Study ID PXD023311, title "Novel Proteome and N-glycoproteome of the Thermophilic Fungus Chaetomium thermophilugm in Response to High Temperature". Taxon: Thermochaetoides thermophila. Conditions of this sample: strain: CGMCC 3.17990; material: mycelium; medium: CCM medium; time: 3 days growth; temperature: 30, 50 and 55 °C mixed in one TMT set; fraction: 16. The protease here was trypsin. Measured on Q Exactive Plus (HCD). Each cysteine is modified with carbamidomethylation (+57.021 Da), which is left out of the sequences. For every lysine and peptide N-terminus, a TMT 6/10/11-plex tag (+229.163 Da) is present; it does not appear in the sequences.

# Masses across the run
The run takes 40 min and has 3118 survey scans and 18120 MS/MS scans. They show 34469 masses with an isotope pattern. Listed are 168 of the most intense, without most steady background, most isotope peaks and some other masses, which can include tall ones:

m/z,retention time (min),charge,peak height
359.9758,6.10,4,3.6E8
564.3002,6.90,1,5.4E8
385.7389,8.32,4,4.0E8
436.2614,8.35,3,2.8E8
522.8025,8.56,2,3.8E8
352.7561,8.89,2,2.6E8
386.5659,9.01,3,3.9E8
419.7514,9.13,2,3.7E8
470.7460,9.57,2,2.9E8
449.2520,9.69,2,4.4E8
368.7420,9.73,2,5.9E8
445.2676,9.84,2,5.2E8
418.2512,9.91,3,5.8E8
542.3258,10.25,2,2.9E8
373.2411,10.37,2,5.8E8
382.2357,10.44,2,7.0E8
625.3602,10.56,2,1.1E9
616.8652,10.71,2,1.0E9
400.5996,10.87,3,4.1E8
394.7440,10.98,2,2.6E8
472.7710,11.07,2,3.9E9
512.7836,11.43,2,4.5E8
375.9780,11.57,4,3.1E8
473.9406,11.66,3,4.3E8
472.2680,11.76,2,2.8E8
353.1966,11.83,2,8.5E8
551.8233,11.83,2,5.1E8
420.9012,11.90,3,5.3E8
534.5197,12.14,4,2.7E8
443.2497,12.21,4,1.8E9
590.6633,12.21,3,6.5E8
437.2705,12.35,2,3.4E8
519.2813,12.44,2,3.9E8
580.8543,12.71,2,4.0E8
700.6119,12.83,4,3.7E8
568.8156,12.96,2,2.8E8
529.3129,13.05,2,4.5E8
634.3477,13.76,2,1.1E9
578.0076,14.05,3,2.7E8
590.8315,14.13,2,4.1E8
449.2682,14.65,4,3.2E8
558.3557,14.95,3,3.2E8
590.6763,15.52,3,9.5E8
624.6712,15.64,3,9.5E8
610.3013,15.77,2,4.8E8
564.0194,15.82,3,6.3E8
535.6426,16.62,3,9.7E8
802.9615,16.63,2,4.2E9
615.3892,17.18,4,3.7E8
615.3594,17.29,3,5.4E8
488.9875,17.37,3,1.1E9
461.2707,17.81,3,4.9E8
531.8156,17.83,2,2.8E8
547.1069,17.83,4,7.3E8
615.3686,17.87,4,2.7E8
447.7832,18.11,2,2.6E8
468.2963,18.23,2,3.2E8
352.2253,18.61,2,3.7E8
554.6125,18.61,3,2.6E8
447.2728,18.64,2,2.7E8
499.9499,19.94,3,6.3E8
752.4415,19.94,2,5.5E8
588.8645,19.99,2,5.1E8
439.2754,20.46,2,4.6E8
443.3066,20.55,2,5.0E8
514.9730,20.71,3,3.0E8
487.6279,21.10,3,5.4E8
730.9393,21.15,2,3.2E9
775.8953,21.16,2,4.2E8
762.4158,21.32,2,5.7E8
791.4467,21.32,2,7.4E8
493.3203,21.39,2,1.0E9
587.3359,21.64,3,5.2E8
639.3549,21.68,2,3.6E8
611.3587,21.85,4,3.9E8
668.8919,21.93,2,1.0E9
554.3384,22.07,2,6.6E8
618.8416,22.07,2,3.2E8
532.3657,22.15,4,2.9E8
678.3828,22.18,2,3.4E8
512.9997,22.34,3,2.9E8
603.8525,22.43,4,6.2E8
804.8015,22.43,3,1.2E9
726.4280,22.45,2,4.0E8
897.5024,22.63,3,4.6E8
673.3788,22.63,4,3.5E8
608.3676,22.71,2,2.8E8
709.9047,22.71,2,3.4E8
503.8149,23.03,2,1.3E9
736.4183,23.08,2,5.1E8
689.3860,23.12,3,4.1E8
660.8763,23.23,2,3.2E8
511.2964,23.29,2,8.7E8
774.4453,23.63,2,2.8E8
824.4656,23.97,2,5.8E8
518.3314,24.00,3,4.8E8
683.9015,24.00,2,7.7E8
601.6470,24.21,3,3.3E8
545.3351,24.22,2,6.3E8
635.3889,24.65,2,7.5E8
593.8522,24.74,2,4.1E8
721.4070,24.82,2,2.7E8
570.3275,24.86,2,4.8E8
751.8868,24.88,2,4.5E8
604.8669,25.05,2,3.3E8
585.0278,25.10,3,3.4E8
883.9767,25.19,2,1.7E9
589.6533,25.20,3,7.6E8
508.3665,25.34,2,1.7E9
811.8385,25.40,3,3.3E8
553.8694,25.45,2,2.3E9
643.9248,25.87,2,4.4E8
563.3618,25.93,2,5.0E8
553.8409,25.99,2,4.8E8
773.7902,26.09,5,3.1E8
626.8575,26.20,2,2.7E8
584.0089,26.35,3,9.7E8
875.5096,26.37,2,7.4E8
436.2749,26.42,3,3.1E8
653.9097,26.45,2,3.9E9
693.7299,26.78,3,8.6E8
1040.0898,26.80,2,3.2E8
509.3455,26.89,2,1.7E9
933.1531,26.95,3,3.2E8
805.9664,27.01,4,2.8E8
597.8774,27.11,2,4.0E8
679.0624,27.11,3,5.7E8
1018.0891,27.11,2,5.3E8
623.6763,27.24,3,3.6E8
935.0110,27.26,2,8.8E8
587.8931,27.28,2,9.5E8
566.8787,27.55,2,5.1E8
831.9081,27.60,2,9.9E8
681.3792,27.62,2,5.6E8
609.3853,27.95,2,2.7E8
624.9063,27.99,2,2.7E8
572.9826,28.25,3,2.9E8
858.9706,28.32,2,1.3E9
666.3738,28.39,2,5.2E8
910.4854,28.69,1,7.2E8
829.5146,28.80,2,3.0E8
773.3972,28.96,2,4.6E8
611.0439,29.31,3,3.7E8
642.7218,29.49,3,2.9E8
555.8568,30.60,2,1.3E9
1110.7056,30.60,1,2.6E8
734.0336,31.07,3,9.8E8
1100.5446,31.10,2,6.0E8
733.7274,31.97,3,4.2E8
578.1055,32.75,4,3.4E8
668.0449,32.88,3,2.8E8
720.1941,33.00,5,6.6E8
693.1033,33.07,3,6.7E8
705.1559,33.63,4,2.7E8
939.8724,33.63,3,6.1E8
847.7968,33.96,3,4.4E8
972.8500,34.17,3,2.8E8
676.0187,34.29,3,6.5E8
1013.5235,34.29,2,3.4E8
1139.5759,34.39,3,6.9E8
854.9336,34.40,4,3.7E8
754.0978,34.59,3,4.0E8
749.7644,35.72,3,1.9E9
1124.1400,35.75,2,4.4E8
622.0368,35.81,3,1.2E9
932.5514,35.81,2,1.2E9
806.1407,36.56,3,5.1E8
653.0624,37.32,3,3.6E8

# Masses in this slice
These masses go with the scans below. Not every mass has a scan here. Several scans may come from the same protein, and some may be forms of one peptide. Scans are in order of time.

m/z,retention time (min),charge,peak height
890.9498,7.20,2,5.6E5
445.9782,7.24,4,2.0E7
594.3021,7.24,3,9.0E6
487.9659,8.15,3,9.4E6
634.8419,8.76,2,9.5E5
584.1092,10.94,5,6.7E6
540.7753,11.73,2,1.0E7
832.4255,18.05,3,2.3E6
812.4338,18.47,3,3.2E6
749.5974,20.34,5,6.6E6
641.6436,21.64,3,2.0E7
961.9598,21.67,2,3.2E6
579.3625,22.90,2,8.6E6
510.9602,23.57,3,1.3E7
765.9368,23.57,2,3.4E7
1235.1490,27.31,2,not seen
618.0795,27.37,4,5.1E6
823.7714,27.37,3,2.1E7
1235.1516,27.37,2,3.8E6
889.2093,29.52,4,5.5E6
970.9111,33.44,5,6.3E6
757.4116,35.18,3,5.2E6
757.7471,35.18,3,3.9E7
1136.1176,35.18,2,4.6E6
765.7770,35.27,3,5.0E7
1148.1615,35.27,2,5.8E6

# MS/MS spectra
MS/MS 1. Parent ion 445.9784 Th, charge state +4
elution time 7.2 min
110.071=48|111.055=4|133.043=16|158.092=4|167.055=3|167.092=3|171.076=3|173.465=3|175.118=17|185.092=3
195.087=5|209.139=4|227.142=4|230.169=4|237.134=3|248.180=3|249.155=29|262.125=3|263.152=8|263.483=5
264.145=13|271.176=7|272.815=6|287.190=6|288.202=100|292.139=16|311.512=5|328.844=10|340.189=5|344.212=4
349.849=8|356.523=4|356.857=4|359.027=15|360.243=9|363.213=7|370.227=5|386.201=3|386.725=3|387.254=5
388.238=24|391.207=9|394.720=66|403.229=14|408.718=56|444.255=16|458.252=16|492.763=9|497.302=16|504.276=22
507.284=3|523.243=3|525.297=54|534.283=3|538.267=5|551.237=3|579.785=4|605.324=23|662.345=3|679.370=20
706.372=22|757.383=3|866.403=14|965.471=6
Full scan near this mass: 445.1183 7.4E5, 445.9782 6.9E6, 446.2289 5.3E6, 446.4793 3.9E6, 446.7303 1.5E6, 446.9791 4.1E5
Ions assigned: y2 at 288.202; b6++ at 408.718; b3 at 525.297; imm H at 110.071; b2 at 388.238; y5 at 605.324; y4 at 504.276; y6 at 706.372; b5 at 679.370; y1 at 175.118; imm C(cam) at 133.043; a3 at 497.302; int(HPG) at 292.139; b7++ at 458.252; y3 at 403.229; y7 at 866.403; a2 at 360.243; int(PGHV) at 391.207; b3++ at 263.152; y2-NH3 at 271.176; b6+++ at 272.815; y8 at 965.471; b1 at 287.190; b5++ at 340.189; b2-H2O at 370.227; b8++ at 538.267; int(GH) at 195.087; y1-NH3 at 158.092; tag ion at 230.169; int(HV-CO) at 209.139; b9-H2O++ at 579.785; b3-H2O at 507.284; int(GH-CO) at 167.092; int(HV) at 237.134; y3-NH3 at 386.201; int(PGHVC) at 551.237
Peptide call: GTHPGHVCTTTDLR
Posterior probability: 99%

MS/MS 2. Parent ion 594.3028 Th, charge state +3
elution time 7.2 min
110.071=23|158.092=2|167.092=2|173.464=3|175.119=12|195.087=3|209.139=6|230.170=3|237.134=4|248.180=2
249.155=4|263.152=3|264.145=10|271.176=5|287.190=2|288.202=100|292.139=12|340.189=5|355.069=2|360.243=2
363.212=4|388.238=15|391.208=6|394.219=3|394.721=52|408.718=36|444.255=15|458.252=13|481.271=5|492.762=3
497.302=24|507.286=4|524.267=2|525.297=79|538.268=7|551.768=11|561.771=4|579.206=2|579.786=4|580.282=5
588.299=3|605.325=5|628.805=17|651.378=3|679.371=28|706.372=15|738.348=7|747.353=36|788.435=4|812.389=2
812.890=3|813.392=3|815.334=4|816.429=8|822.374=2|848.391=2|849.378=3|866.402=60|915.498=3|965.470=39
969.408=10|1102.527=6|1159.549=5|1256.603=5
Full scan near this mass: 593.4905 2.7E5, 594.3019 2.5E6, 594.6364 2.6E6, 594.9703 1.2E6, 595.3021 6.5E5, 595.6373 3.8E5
Same neutral mass as scan 1, at another charge and at about the same time. Shared peaks include scan 1's b7++, b8++, y1, y2, y5, y6, y7 and y8.
Ions assigned: y2 at 288.202; b3 at 525.297; y7 at 866.402; y8 at 965.470; b12++ at 747.353; b6++ at 408.718; b5 at 679.371; a3 at 497.302; imm H at 110.071; y11++ at 628.805; b2 at 388.238; y6 at 706.372; b7++ at 458.252; int(HPG) at 292.139; y1 at 175.119; y9++ at 551.768; b6 at 816.429; b8++ at 538.268; b12-H2O++ at 738.348; int(PGHV) at 391.208; int(HV-CO) at 209.139; y9 at 1102.527; y10 at 1159.549; y5 at 605.325; b5++ at 340.189; y11 at 1256.603; y10++ at 580.282; y2-NH3 at 271.176; int(HV) at 237.134; b3-H2O at 507.286; b9-H2O++ at 579.786; a6 at 788.435; prec-H2O+++ at 588.299; y7-NH3 at 849.378; a5 at 651.378; b3++ at 263.152; tag ion at 230.170; b7 at 915.498; int(GH) at 195.087; a2 at 360.243; y1-NH3 at 158.092; y7-H2O at 848.391; int(GH-CO) at 167.092; b1 at 287.190
Peptide call: GTHPGHVCTTTDLR
Posterior probability: 99%

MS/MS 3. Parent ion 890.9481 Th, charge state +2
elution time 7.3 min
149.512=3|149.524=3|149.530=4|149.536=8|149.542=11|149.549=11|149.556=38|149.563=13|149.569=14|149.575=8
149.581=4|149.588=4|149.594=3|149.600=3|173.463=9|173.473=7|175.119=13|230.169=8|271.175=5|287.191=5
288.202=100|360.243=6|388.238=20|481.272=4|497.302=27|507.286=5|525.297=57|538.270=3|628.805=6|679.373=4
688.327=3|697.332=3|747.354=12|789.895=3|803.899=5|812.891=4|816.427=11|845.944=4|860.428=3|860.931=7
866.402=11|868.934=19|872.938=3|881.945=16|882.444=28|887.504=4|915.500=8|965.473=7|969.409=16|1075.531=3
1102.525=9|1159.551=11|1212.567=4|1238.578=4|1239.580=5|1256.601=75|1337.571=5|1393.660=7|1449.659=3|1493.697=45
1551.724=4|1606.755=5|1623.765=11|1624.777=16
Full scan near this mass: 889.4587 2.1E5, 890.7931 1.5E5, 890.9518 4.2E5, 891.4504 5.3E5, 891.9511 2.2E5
The same neutral mass as scan 1, at another charge and at about the same time. Recurring here: that scan's b2, b3, b5, b8++, y1, y2, y7 and y8.
Ions assigned: y2 at 288.202; y11 at 1256.601; b3 at 525.297; b12 at 1493.697; prec-NH3++ at 882.444; a3 at 497.302; b2 at 388.238; prec-H2O++ at 881.945; y1 at 175.119; b12++ at 747.354; b6 at 816.427; y10 at 1159.551; y7 at 866.402; y9 at 1102.525; b7 at 915.500; tag ion at 230.169; y8 at 965.473; y12 at 1393.660; a2 at 360.243; y11++ at 628.805; b3-H2O at 507.286; b13++ at 803.899; b1 at 287.191; y2-NH3 at 271.175; y11-NH3 at 1239.580; b5 at 679.373; a7 at 887.504; y12-H2O++ at 688.327; y12++ at 697.332; b8 at 1075.531; b8++ at 538.270
Peptide call: GTHPGHVCTTTDLR
Posterior probability: 99%

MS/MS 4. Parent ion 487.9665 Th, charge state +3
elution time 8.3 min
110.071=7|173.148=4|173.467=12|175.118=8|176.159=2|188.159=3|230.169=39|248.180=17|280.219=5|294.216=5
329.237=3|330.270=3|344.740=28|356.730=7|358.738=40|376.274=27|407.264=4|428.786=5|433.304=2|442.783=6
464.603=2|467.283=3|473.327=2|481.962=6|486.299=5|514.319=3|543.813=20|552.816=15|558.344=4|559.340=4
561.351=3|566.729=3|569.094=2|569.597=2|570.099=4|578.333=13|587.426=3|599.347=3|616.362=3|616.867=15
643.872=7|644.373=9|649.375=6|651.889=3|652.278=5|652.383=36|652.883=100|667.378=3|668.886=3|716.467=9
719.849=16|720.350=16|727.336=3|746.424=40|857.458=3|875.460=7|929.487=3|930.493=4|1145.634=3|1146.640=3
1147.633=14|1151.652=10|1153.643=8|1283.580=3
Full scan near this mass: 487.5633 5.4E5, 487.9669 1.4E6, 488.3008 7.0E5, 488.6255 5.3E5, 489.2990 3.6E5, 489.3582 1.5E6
Ions assigned: b2++ at 358.738; y5 at 746.424; tag ion at 230.169; y1 at 376.274; b6++ at 543.813; y3 at 578.333; b2 at 716.467; y6 at 875.460; y4 at 649.375; prec-H2O+++ at 481.962; b4++ at 442.783; b1++ at 294.216; b5++ at 486.299; b3++ at 407.264; b1 at 587.426; y6-H2O at 857.458
Peptide call: KEPASDK
Posterior probability: 99%

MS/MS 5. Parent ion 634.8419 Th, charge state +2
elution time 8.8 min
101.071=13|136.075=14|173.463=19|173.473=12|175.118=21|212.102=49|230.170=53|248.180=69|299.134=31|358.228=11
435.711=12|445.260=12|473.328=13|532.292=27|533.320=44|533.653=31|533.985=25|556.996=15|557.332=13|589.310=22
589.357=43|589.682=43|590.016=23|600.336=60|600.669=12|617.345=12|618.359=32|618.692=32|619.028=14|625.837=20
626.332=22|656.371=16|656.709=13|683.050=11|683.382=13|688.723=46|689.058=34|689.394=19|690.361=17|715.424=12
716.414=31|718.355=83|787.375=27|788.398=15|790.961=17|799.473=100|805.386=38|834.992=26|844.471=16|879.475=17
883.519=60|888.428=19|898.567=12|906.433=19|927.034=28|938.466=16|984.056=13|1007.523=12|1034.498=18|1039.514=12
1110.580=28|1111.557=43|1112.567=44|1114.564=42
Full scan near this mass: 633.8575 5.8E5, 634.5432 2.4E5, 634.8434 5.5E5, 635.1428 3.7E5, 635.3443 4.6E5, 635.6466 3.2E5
Ions assigned: tag ion at 230.170; b5 at 716.414; prec-NH3++ at 626.332; y1 at 175.118; prec-H2O++ at 625.837; b6 at 879.475; y8 at 938.466; imm Y at 136.075; imm Q at 101.071; b4 at 617.345
Peptide call: TQTGVYQSR
Posterior probability: 90%

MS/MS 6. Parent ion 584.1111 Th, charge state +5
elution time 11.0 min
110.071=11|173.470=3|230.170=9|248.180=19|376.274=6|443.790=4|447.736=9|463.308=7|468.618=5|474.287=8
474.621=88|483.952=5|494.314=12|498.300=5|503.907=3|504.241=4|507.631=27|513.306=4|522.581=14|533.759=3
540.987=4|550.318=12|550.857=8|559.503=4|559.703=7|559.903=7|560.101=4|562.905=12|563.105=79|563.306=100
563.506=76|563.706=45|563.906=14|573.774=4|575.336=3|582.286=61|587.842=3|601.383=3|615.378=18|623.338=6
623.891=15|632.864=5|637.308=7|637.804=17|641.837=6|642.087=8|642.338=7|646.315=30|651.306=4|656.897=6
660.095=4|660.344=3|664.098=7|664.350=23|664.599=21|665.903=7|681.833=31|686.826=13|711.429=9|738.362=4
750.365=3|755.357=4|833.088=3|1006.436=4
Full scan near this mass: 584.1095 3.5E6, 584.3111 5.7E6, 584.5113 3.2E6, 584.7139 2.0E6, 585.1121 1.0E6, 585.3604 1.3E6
Ions assigned: -
Peptide call: unassigned

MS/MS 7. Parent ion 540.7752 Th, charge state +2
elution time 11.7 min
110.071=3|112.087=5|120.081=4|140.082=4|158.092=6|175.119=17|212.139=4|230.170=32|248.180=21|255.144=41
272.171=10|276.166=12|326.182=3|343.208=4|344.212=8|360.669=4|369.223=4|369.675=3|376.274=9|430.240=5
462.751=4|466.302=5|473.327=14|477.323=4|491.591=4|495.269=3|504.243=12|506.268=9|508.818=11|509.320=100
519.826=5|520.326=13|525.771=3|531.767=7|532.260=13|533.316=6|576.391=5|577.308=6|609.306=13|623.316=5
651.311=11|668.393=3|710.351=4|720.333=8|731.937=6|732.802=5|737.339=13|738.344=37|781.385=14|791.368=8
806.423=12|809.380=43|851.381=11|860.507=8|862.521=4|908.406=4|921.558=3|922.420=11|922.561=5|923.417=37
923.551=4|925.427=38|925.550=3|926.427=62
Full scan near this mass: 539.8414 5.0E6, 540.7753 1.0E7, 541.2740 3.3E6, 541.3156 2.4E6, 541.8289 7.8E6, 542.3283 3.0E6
Ions assigned: b5 at 809.380; y2-NH3 at 255.144; b4 at 738.344; tag ion at 230.170; y1 at 175.119; a5 at 781.385; prec-NH3++ at 532.260; y6 at 737.339; b2 at 504.243; b3 at 651.311; y2 at 272.171; b1 at 344.212; b4-H2O at 720.333; b5-H2O at 791.368; prec-H2O++ at 531.767; y5 at 577.308; y1-NH3 at 158.092; y4 at 430.240; imm R-NH3 at 112.087; a3 at 623.316; y3 at 343.208; a4 at 710.351; imm F at 120.081; y3-NH3 at 326.182
Peptide call: NCFSAPR
Posterior probability: 99%

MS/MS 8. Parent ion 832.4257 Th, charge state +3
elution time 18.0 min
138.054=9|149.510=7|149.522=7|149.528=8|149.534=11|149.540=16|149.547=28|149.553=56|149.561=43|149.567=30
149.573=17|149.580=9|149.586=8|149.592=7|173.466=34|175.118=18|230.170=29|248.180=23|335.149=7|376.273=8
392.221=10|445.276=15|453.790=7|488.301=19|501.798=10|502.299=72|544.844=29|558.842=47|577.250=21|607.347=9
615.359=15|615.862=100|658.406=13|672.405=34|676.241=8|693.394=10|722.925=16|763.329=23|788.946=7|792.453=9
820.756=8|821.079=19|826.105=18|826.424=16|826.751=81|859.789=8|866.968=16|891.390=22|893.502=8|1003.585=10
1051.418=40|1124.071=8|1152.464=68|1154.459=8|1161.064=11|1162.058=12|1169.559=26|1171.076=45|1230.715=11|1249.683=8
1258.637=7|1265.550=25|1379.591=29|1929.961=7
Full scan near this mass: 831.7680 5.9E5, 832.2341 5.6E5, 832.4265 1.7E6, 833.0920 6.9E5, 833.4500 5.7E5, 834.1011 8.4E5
Ions assigned: b7++ at 615.862; prec-NH3+++ at 826.751; b5++ at 502.299; y8 at 1152.464; b6++ at 558.842; y7 at 1051.418; b8++ at 672.405; tag ion at 230.170; y10 at 1379.591; y9 at 1265.550; y5 at 763.329; y6 at 891.390; y4 at 577.250; y1 at 175.118; b11++ at 866.968; b9++ at 722.925; prec-H2O+++ at 826.424; b4++ at 445.276; b7 at 1230.715; b5 at 1003.585; b7-NH3++ at 607.347; y2 at 335.149
Peptide call: KSTNNLNLTCQWNQCR
Posterior probability: 99%

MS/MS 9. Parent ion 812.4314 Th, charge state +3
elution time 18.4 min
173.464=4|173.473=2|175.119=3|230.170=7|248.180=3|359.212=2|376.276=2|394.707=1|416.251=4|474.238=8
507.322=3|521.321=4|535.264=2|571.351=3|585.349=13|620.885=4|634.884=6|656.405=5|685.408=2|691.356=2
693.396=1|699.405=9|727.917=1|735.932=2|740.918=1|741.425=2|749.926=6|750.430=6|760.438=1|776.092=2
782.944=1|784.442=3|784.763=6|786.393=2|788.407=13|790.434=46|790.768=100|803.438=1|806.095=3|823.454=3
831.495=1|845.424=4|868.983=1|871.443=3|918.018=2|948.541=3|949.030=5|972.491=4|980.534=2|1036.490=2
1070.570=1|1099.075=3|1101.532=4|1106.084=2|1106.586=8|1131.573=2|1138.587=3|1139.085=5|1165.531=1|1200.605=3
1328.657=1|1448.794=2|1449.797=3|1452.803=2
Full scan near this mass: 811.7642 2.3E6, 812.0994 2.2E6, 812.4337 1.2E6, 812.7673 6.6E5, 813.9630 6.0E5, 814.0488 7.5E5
Ions assigned: prec-CH4SO+++ iso1 at 790.768; prec-CH4SO+++ at 790.434; y7 at 788.407; b6++ at 585.349; b8++ at 699.405; b2 at 474.238; tag ion at 230.170; b9++ iso1 at 750.430; b9++ at 749.926; b7++ at 634.884; b3++ at 416.251; y9-CH4SO at 972.491; b5++ at 521.321; y10-CH4SO at 1101.532; y11-CH4SO at 1200.605; prec-NH3+++ at 806.095; y8-CH4SO at 871.443; y1 at 175.119; b10++ at 823.454; b9-H2O++ iso1 at 741.425; b1 at 359.212; y9 at 1036.490; y15++ at 980.534; y4 at 535.264; y6 at 691.356; b3 at 831.495; y10 at 1165.531; b9-H2O++ at 740.918; y12-CH4SO at 1328.657; y7++ at 394.707
Peptide call: EDKPLQVETM[Oxidation]PGVLCSR via the M+2 peak
Posterior probability: 99%

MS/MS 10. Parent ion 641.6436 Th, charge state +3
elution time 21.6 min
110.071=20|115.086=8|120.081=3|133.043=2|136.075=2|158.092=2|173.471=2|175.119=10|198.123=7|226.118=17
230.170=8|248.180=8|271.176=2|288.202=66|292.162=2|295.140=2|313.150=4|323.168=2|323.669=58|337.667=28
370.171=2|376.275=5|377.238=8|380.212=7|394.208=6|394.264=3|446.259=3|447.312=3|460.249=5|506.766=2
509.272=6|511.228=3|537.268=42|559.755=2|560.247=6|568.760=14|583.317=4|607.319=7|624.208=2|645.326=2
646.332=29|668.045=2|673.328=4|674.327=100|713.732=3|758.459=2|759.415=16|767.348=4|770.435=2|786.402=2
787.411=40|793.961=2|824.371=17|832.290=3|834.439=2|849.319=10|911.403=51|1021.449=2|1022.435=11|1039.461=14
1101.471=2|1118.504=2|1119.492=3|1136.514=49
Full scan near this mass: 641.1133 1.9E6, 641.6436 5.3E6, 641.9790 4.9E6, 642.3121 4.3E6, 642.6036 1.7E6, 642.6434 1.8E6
Ions assigned: b3 at 674.327; y2 at 288.202; y8 at 911.403; y10 at 1136.514; b2 at 537.268; b4 at 787.411; a3 at 646.332; b3++ at 337.667; imm H at 110.071; int(PQ) at 226.118; y7 at 824.371; a4 at 759.415; y9 at 1039.461; y10++ at 568.760; y9-NH3 at 1022.435; y1 at 175.119; tag ion at 230.170; b1 at 377.238; int(PQ-CO) at 198.123; y5 at 607.319; y10-NH3++ at 560.247; a2 at 509.272; b4++ at 394.208; y4 at 460.249; int(PQS) at 313.150; y6 at 767.348; y9-H2O++ at 511.228; y10-NH3 at 1119.492; imm F at 120.081; y9-H2O at 1021.449; y2-NH3 at 271.176; b6++ at 506.766; int(PQS-H2O) at 295.140; y10-H2O++ at 559.755; y10-H2O at 1118.504; y1-NH3 at 158.092; int(PQSG) at 370.171; imm C(cam) at 133.043
Peptide call: FCHLPQSGCFGDLR
Posterior probability: 99%

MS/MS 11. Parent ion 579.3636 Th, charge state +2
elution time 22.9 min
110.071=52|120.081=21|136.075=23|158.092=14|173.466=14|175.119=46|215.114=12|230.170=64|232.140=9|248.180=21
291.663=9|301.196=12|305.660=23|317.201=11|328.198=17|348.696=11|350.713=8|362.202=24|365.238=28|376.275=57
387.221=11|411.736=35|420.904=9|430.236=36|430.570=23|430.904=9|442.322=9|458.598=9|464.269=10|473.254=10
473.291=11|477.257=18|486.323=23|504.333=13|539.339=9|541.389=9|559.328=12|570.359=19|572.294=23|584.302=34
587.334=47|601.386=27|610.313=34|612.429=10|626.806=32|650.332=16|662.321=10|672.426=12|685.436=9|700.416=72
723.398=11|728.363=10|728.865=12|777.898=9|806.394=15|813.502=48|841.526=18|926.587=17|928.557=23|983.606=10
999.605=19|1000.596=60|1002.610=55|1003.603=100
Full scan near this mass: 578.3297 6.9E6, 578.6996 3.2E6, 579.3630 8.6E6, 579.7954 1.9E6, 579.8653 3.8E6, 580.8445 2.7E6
Ions assigned: b5 at 700.416; tag ion at 230.170; b6 at 813.502; b4 at 587.334; y1 at 175.119; prec-H2O++ at 570.359; y8 at 841.526; b7 at 926.587; y3-NH3 at 328.198; y1-NH3 at 158.092; a5 at 672.426; y2-NH3 at 215.114; b3 at 473.291; b1 at 317.201; b8 at 983.606; y6 at 685.436; y2 at 232.140
Peptide call: SGVNLILGR
Posterior probability: 99%

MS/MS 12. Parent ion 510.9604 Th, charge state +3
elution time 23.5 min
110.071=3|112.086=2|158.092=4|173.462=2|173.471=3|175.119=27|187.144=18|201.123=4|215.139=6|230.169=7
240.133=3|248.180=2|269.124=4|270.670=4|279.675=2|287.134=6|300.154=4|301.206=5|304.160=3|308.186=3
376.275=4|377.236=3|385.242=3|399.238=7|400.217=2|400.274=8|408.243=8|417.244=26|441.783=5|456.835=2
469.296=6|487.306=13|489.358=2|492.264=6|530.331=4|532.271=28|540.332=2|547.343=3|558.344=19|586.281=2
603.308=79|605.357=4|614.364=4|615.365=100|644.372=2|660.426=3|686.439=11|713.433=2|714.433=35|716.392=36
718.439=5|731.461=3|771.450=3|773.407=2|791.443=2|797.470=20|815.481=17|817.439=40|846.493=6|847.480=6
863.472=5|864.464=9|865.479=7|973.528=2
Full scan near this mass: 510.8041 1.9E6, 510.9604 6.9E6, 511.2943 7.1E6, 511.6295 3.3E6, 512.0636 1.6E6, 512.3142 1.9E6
Ions assigned: b5 at 615.365; y5 at 603.308; y7 at 817.439; y6 at 716.392; b6 at 714.433; y4 at 532.271; y1 at 175.119; y3 at 417.244; b7-H2O at 797.470; b4 at 558.344; int(TL-CO) at 187.144; b7 at 815.481; b3 at 487.306; a6 at 686.439; b2 at 400.274; y3-H2O at 399.238; tag ion at 230.169; b3-H2O at 469.296; int(TL) at 215.139; y2-NH3 at 287.134; b1 at 301.206; int(VT) at 201.123; int(LAD) at 300.154; y1-NH3 at 158.092; y2 at 304.160; int(VTLA) at 385.242; b4-H2O at 540.332; y3-NH3 at 400.217; y9 at 973.528; y5-NH3 at 586.281; imm R-NH3 at 112.086
Peptide call: AVSAGVTLADIER
Posterior probability: 99%

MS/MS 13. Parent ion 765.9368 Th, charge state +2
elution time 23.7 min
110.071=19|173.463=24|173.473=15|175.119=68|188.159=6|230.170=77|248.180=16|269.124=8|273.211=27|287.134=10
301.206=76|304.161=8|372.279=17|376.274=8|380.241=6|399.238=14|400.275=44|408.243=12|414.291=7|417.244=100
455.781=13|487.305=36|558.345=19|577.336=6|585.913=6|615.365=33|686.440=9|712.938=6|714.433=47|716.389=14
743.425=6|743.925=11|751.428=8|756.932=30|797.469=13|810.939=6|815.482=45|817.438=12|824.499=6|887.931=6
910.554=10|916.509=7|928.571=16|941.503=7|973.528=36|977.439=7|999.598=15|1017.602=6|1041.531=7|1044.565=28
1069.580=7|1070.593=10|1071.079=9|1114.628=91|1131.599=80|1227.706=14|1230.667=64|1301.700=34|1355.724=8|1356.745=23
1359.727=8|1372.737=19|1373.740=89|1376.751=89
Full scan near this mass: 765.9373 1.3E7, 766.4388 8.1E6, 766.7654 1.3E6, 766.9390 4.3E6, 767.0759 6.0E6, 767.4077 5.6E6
The same neutral mass as scan 12, at another charge and at about the same time. Recurring here: scan 12's b6, b7, y1, y2, y3, y6, y7 and y9.
Ions assigned: y3 at 417.244; b10 at 1114.628; y11 at 1131.599; tag ion at 230.170; b1 at 301.206; y1 at 175.119; y12 at 1230.667; b6 at 714.433; b7 at 815.482; b2 at 400.275; b3 at 487.305; y9 at 973.528; b5 at 615.365; prec-H2O++ at 756.932; y10 at 1044.565; a1 at 273.211; b12 at 1356.745; b4 at 558.345; a2 at 372.279; b8 at 928.571; b9 at 999.598; y3-H2O at 399.238; y6 at 716.389; b11 at 1227.706; b7-H2O at 797.469; y7 at 817.438; b8-H2O at 910.554; y2-NH3 at 287.134; a6 at 686.440; y2 at 304.161; y8 at 916.509
Peptide call: AVSAGVTLADIER
Posterior probability: 99%

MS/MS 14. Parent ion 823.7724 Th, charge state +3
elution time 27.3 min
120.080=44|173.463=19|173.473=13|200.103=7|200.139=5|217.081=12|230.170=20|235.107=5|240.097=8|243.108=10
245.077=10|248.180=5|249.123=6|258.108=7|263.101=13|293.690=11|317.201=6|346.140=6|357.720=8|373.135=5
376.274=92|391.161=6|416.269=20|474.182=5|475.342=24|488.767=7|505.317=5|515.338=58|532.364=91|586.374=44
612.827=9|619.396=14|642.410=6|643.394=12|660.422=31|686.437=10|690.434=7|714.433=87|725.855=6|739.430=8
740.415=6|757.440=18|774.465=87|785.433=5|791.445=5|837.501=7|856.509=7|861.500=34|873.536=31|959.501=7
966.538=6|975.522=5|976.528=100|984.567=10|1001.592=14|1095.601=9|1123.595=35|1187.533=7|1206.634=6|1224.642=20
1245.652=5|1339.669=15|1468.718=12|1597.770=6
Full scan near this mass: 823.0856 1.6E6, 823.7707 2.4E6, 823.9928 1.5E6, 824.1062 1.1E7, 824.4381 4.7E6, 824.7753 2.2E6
Ions assigned: b7 at 976.528; y1 at 376.274; y3 at 532.364; b5 at 714.433; y5 at 774.465; b3 at 515.338; b4 at 586.374; imm F at 120.080; b8 at 1123.595; b6 at 861.500; y4 at 660.422; y6 at 873.536; y2 at 475.342; b9 at 1224.642; tag ion at 230.170; b2 at 416.269; y5-NH3 at 757.440; b10 at 1339.669; y7 at 1001.592; int(FD) at 263.101; y4-NH3 at 643.394; b11 at 1468.718; int(TD) at 217.081; int(DE) at 245.077; int(NQ) at 243.108; y7-NH3 at 984.567; a5 at 686.437; a8 at 1095.601; int(EQ-H2O) at 240.097; y6-NH3 at 856.509; int(EQ) at 258.108; b7-NH3 at 959.501; int(AQ) at 200.103; int(FT) at 249.123; int(QFD) at 391.161; y4-H2O at 642.410; b9-H2O at 1206.634; b1 at 317.201; int(DEQ) at 373.135; int(TDEQ) at 474.182; int(FD-CO) at 235.107; y9 at 1245.652
Peptide call: SVVAQFDFTDEQVNQGVK
Posterior probability: 99%

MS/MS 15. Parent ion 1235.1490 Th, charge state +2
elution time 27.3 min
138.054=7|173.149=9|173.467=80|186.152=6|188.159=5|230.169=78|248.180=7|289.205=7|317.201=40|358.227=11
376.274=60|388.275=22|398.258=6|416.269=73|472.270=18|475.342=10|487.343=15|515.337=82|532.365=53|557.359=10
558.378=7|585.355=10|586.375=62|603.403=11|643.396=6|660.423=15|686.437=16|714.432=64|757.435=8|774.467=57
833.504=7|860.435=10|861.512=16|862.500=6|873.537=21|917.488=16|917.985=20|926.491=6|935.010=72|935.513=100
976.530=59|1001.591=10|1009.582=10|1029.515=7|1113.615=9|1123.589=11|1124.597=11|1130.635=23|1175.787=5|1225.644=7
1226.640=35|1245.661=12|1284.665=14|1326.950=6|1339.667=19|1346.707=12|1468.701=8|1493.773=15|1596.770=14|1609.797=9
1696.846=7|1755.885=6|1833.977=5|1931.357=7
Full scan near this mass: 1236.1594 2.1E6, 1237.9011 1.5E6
The same neutral mass as scan 14, at another charge and at about the same time. Recurring here: scan 14's y1, y2, y3, y4, y5, y6, y7 and y9.
Ions assigned: b3 at 515.337; tag ion at 230.169; b2 at 416.269; b5 at 714.432; b4 at 586.375; y1 at 376.274; b7 at 976.530; y5 at 774.467; y3 at 532.365; b1 at 317.201; prec-NH3++ at 1226.640; y8 at 1130.635; a2 at 388.275; y6 at 873.537; b10 at 1339.667; a5 at 686.437; y11 at 1493.773; y4 at 660.423; a3 at 487.343; b12 at 1596.770; y9 at 1245.661; y10 at 1346.707; b8 iso1 at 1124.597; b8 at 1123.589; y7 at 1001.591; y2 at 475.342; y8-NH3 at 1113.615; y5-NH3 at 757.435; b11 at 1468.701; a4 at 558.378; a1 at 289.205; b2-H2O at 398.258; y4-NH3 at 643.396; y13 at 1755.885
Peptide call: SVVAQFDFTDEQVNQGVK
Posterior probability: 99%

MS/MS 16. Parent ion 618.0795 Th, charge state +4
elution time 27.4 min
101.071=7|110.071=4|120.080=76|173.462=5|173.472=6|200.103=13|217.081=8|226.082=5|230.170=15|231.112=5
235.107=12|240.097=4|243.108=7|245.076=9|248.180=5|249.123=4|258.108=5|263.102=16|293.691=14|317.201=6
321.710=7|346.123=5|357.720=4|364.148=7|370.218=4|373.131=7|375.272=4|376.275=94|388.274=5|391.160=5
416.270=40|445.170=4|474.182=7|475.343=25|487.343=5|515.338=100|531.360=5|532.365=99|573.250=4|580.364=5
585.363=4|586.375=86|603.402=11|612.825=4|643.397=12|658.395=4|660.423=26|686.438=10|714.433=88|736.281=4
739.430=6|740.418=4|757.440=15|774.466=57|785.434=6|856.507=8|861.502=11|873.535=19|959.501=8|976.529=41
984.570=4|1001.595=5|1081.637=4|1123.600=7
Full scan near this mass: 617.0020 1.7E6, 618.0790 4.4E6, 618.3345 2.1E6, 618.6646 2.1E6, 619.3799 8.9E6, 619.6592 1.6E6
The same neutral mass as scan 15, at another charge and at about the same time. The peaks in common include scan 15's b8, y1, y2, y3, y4, y5, y6 and y7.
Ions assigned: b3 at 515.338; y3 at 532.365; y1 at 376.275; b5 at 714.433; b4 at 586.375; imm F at 120.080; y5 at 774.466; b7 at 976.529; b2 at 416.270; y4 at 660.423; y2 at 475.343; y6 at 873.535; int(FD) at 263.102; y5-NH3 at 757.440; tag ion at 230.170; int(AQ) at 200.103; y4-NH3 at 643.397; int(FD-CO) at 235.107; b6 at 861.502; a5 at 686.438; int(DE) at 245.076; int(TD) at 217.081; y6-NH3 at 856.507; b7-NH3 at 959.501; int(DFT) at 364.148; imm Q at 101.071; int(TDEQ) at 474.182; int(NQ) at 243.108; b8 at 1123.600; b1 at 317.201; a3 at 487.343; y7 at 1001.595; int(TDE) at 346.123; a2 at 388.274; int(EQ) at 258.108; int(FT-H2O) at 231.112; int(QFD) at 391.160; int(EQ-H2O) at 240.097; y7-NH3 at 984.570; int(FT) at 249.123
Peptide call: SVVAQFDFTDEQVNQGVK
Posterior probability: 99%

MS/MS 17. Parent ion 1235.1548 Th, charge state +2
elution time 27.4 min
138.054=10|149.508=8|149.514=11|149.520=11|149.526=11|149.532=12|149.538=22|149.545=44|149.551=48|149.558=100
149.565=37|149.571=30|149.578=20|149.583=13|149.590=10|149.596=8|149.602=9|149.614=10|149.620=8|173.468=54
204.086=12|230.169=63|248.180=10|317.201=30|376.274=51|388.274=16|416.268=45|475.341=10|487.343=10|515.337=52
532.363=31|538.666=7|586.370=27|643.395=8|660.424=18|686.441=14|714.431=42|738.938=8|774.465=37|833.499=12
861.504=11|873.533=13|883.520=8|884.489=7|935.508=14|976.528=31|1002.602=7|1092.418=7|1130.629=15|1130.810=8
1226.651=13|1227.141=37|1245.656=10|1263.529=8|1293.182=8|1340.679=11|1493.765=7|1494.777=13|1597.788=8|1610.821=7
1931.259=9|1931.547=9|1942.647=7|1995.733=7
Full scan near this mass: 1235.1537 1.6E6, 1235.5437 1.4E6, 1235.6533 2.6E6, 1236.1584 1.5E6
Same neutral mass as scan 14, at another charge and at about the same time. Shared peaks include scan 14's b7, y1, y2, y3, y4, y5, y6 and y9.
Ions assigned: tag ion at 230.169; b3 at 515.337; y1 at 376.274; b2 at 416.268; b5 at 714.431; y5 at 774.465; b7 at 976.528; y3 at 532.363; b1 at 317.201; b4 at 586.370; y4 at 660.424; a2 at 388.274; y8 at 1130.629; a5 at 686.441; y6 at 873.533; a6 at 833.499; b6 at 861.504; y2 at 475.341; y9 at 1245.656; a3 at 487.343; y4-NH3 at 643.395; y11 at 1493.765
Peptide call: SVVAQFDFTDEQVNQGVK
Posterior probability: 99%

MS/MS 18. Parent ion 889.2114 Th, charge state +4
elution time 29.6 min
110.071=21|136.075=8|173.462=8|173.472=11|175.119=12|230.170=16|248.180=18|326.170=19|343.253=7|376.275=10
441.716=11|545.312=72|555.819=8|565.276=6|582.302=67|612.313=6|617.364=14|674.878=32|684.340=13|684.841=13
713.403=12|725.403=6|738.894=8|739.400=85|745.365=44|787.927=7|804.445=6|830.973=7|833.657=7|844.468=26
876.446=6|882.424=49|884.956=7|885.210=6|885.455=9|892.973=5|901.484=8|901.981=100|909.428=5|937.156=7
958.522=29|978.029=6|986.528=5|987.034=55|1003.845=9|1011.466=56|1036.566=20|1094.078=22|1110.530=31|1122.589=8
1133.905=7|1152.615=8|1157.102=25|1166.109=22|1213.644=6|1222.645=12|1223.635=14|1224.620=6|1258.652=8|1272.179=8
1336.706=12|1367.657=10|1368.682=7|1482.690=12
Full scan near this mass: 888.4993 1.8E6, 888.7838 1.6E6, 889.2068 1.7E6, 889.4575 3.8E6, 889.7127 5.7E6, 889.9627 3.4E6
Ions assigned: b12++ at 901.981; b9++ at 739.400; b3 at 545.312; y4 at 582.302; y7 at 1011.466; b14++ at 987.034; y6 at 882.424; y5 at 745.365; b8++ at 674.878; y8 at 1110.530; b13++ at 958.522; b11++ at 844.468; b18-H2O++ at 1157.102; b16++ at 1094.078; b18++ at 1166.109; imm H at 110.071; b15++ at 1036.566; int(PID) at 326.170; tag ion at 230.170; b7++ at 617.364; y11++ iso1 at 684.841; y11++ at 684.340; b5 at 713.403; b21++ at 1336.706; b19++ at 1222.645; y12 at 1482.690; y1 at 175.119; y6++ at 441.716; y24+++ at 1003.845; prec-NH3++++ iso2 at 885.455; imm Y at 136.075; b20++ at 1272.179; b17++ at 1122.589; b1 at 343.253; b22+++ at 937.156; prec-NH3++++ at 884.956; b10++ at 787.927; y15++ at 876.446; int(PAYKD) at 804.445; b19-H2O++ at 1213.644; prec-NH3++++ iso1 at 885.210; y9++ at 612.313; y4-NH3 at 565.276; b14-H2O++ at 978.029; b12-H2O++ at 892.973
Peptide call: LSDPAYKDEPIDIGVDGSLVEHYPYFR
Posterior probability: 99%

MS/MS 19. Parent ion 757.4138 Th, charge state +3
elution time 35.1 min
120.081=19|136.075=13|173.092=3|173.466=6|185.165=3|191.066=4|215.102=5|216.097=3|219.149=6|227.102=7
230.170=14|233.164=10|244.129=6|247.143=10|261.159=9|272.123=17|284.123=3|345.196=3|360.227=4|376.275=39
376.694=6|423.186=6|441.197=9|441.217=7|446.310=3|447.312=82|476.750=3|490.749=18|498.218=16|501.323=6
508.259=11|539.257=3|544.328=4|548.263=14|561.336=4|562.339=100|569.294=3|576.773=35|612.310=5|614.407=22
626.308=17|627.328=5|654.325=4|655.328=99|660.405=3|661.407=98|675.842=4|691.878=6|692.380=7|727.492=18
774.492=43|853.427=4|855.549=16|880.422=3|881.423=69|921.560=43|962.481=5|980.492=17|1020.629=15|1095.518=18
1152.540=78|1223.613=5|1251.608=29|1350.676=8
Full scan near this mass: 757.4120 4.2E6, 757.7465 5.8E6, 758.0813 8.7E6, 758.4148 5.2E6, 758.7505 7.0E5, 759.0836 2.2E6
Ions assigned: y3 at 562.339; b3 at 655.328; y4 at 661.407; y2 at 447.312; b5 at 881.423; y6 at 921.560; y5 at 774.492; y1 at 376.275; imm F at 120.081; b6 at 980.492; y7 at 1020.629; tag ion at 230.170; imm Y at 136.075; b2 at 508.259; int(FL-CO) at 233.164; int(VF) at 247.143; int(FL) at 261.159; int(PE) at 227.102; int(VF-CO) at 219.149; a3 at 627.328; b6-H2O at 962.481; int(VD) at 215.102; int(VFL) at 360.227; y3-H2O at 544.328; a5 at 853.427; b1 at 345.196
Peptide call: DYFPEVNGVVFLVDAK
Posterior probability: 90%

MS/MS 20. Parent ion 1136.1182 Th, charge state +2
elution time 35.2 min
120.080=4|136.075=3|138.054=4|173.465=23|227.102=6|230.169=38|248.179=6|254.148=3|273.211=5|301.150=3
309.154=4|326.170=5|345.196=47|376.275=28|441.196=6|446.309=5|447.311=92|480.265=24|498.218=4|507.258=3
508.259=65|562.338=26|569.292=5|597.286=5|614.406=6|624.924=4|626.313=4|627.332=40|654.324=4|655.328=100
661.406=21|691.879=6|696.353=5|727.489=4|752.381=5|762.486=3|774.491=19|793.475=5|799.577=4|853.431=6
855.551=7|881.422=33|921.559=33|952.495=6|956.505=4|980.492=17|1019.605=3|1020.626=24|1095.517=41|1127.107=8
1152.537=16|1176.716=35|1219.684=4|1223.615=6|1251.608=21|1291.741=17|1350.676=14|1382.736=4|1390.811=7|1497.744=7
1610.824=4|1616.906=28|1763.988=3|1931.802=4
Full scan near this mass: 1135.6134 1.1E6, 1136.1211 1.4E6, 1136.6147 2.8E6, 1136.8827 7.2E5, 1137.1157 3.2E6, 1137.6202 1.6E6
Against scan 19, this peptide measures about 1.00 Da heavier. Shared peaks include scan 19's b6, y1, y2, y3, y4, y5, y6 and y7.
Ions assigned: b3 at 655.328; y2 at 447.311; b2 at 508.259; b1 at 345.196; b7 at 1095.517; a3 at 627.332; tag ion at 230.169; y9 at 1176.716; b5 at 881.422; y6 at 921.559; y1 at 376.275; y13 at 1616.906; y3 at 562.338; y7 at 1020.626; a2 at 480.265; b9 at 1251.608; y4 at 661.406; y5 at 774.491; b6 at 980.492; y10 at 1291.741; b8 at 1152.537; b10 at 1350.676; prec-H2O++ at 1127.107; y11 at 1390.811; b11 at 1497.744; int(PE) at 227.102; a6 at 952.495; a9 at 1223.615; a5 at 853.431; int(PEVN[Deamidated]) at 441.196; b4 at 752.381; int(PEV) at 326.170; int(PEVN[Deamidated]GV) at 597.286; b12 at 1610.824; int(PEVN[Deamidated]G) at 498.218; imm F at 120.080; imm Y at 136.075; y14 at 1763.988
Peptide call: DYFPEVN[Deamidated]GVVFLVDAK
Posterior probability: 99%

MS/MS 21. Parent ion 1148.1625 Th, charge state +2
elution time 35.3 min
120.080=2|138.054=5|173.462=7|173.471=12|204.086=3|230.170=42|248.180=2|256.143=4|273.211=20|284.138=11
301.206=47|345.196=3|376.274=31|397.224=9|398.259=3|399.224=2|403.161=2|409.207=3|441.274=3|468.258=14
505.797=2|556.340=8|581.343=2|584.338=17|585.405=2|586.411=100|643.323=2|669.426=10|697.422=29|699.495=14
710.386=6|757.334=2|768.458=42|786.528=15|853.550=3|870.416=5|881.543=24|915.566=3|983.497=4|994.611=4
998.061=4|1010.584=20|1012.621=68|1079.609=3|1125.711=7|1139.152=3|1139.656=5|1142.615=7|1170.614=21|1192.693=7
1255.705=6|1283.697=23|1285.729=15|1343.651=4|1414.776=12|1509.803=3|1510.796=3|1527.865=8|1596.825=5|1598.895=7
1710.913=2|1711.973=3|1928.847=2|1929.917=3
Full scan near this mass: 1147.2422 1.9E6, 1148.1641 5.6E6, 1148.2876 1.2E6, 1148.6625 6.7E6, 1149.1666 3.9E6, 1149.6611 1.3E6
Ions assigned: y3 at 586.411; y7 at 1012.621; b1 at 301.206; b5 at 768.458; tag ion at 230.170; y1 at 376.274; b4 at 697.422; b6 at 881.543; b9 at 1283.697; b8 at 1170.614; a1 at 273.211; b7 at 1010.584; b3 at 584.338; y5 at 786.528; y9 at 1285.729; y4 at 699.495; int(PWLA) at 468.258; y10 at 1414.776; int(PW) at 284.138; a4 at 669.426; int(PWL) at 397.224; a3 at 556.340; y11 at 1527.865; y8 at 1125.711; y12 at 1598.895; a8 at 1142.615; a9 at 1255.705; int(PWLAIE) at 710.386; prec-NH3++ at 1139.656; b12 at 1596.825; int(PW-CO) at 256.143; y7-H2O at 994.611; y15++ at 998.061; b11 iso1 at 1510.796; b11 at 1509.803; y6 at 915.566; b2 at 398.259; prec-H2O++ at 1139.152; a6 at 853.550; y13 at 1711.973; int(IEC) at 403.161; int(PWLAI) at 581.343
Peptide call: APWLAIECLPESLPLK
Posterior probability: 99%

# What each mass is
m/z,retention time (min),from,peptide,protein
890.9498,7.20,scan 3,GTHPGHVCTTTDLR,3-hydroxyacyl-CoA dehydrogenase-like protein (G0S6H4)
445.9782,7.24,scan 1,GTHPGHVCTTTDLR,3-hydroxyacyl-CoA dehydrogenase-like protein (G0S6H4)
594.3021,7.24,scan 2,GTHPGHVCTTTDLR,3-hydroxyacyl-CoA dehydrogenase-like protein (G0S6H4)
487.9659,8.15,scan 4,KEPASDK,Histidine biosynthesis trifunctional protein (G0SF38)
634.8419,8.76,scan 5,TQTGVYQSR,Histidine biosynthesis trifunctional protein (G0SF38)
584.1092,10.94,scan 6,unknown,-
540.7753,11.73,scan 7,NCFSAPR,SET domain-containing protein (G0SC03)
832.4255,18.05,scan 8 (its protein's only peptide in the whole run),KSTNNLNLTCQWNQCR,C2H2-type domain-containing protein (G0S5Z1) (rests on one peptide)
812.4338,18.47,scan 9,EDKPLQVETM[Oxidation]PGVLCSR via the M+2 peak,Histidine biosynthesis trifunctional protein (G0SF38)
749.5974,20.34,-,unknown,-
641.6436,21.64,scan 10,FCHLPQSGCFGDLR,Histidine biosynthesis trifunctional protein (G0SF38)
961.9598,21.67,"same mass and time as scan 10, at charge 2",FCHLPQSGCFGDLR,Histidine biosynthesis trifunctional protein (G0SF38)
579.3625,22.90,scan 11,SGVNLILGR,SET domain-containing protein (G0SC03)
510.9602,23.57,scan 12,AVSAGVTLADIER,Histidine biosynthesis trifunctional protein (G0SF38)
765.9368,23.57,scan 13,AVSAGVTLADIER,Histidine biosynthesis trifunctional protein (G0SF38)
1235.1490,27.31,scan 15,SVVAQFDFTDEQVNQGVK,Phosphotransferase (G0S1V6)
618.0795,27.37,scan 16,SVVAQFDFTDEQVNQGVK,Phosphotransferase (G0S1V6)
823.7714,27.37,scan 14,SVVAQFDFTDEQVNQGVK,Phosphotransferase (G0S1V6)
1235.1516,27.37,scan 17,SVVAQFDFTDEQVNQGVK,Phosphotransferase (G0S1V6)
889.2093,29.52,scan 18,LSDPAYKDEPIDIGVDGSLVEHYPYFR,Phosphotransferase (G0S1V6)
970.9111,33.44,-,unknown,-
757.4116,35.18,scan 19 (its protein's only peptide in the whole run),DYFPEVNGVVFLVDAK,Small COPII coat GTPase SAR1 (G0S5B2) (rests on one peptide)
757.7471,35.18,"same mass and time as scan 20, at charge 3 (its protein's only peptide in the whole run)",DYFPEVN[Deamidated]GVVFLVDAK,Small COPII coat GTPase SAR1 (G0S5B2) (rests on one peptide)
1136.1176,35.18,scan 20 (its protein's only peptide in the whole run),DYFPEVN[Deamidated]GVVFLVDAK,Small COPII coat GTPase SAR1 (G0S5B2) (rests on one peptide)
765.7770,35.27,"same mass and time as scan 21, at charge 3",APWLAIECLPESLPLK,3-hydroxyacyl-CoA dehydrogenase-like protein (G0S6H4)
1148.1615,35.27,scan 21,APWLAIECLPESLPLK,3-hydroxyacyl-CoA dehydrogenase-like protein (G0S6H4)

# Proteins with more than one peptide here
- Scans 1, 2, 3 and 21: 2 peptides of 3-hydroxyacyl-CoA dehydrogenase-like protein (CTHT_0034930, G0S6H4, Chaetomium thermophilum). These scans cover residues 150-163 and 188-203 of its 418 residues.
- Scans 4, 5, 9, 10, 12 and 13: 5 peptides of Histidine biosynthesis trifunctional protein (CTHT_0060690, G0SF38, Chaetomium thermophilum). These scans cover residues 237-245, 284-297, 364-376, 423-429 and 532-548 of its 869 residues.
- Scans 7 and 11: 2 peptides of SET domain-containing protein (CTHT_0055420, G0SC03, Chaetomium thermophilum). These scans cover residues 236-244 and 444-450 of its 713 residues.
- Scans 14, 15, 16, 17 and 18: 2 peptides of Phosphotransferase (CTHT_0014980, G0S1V6, Chaetomium thermophilum). These scans cover residues 9-26 and 426-452 of its 547 residues.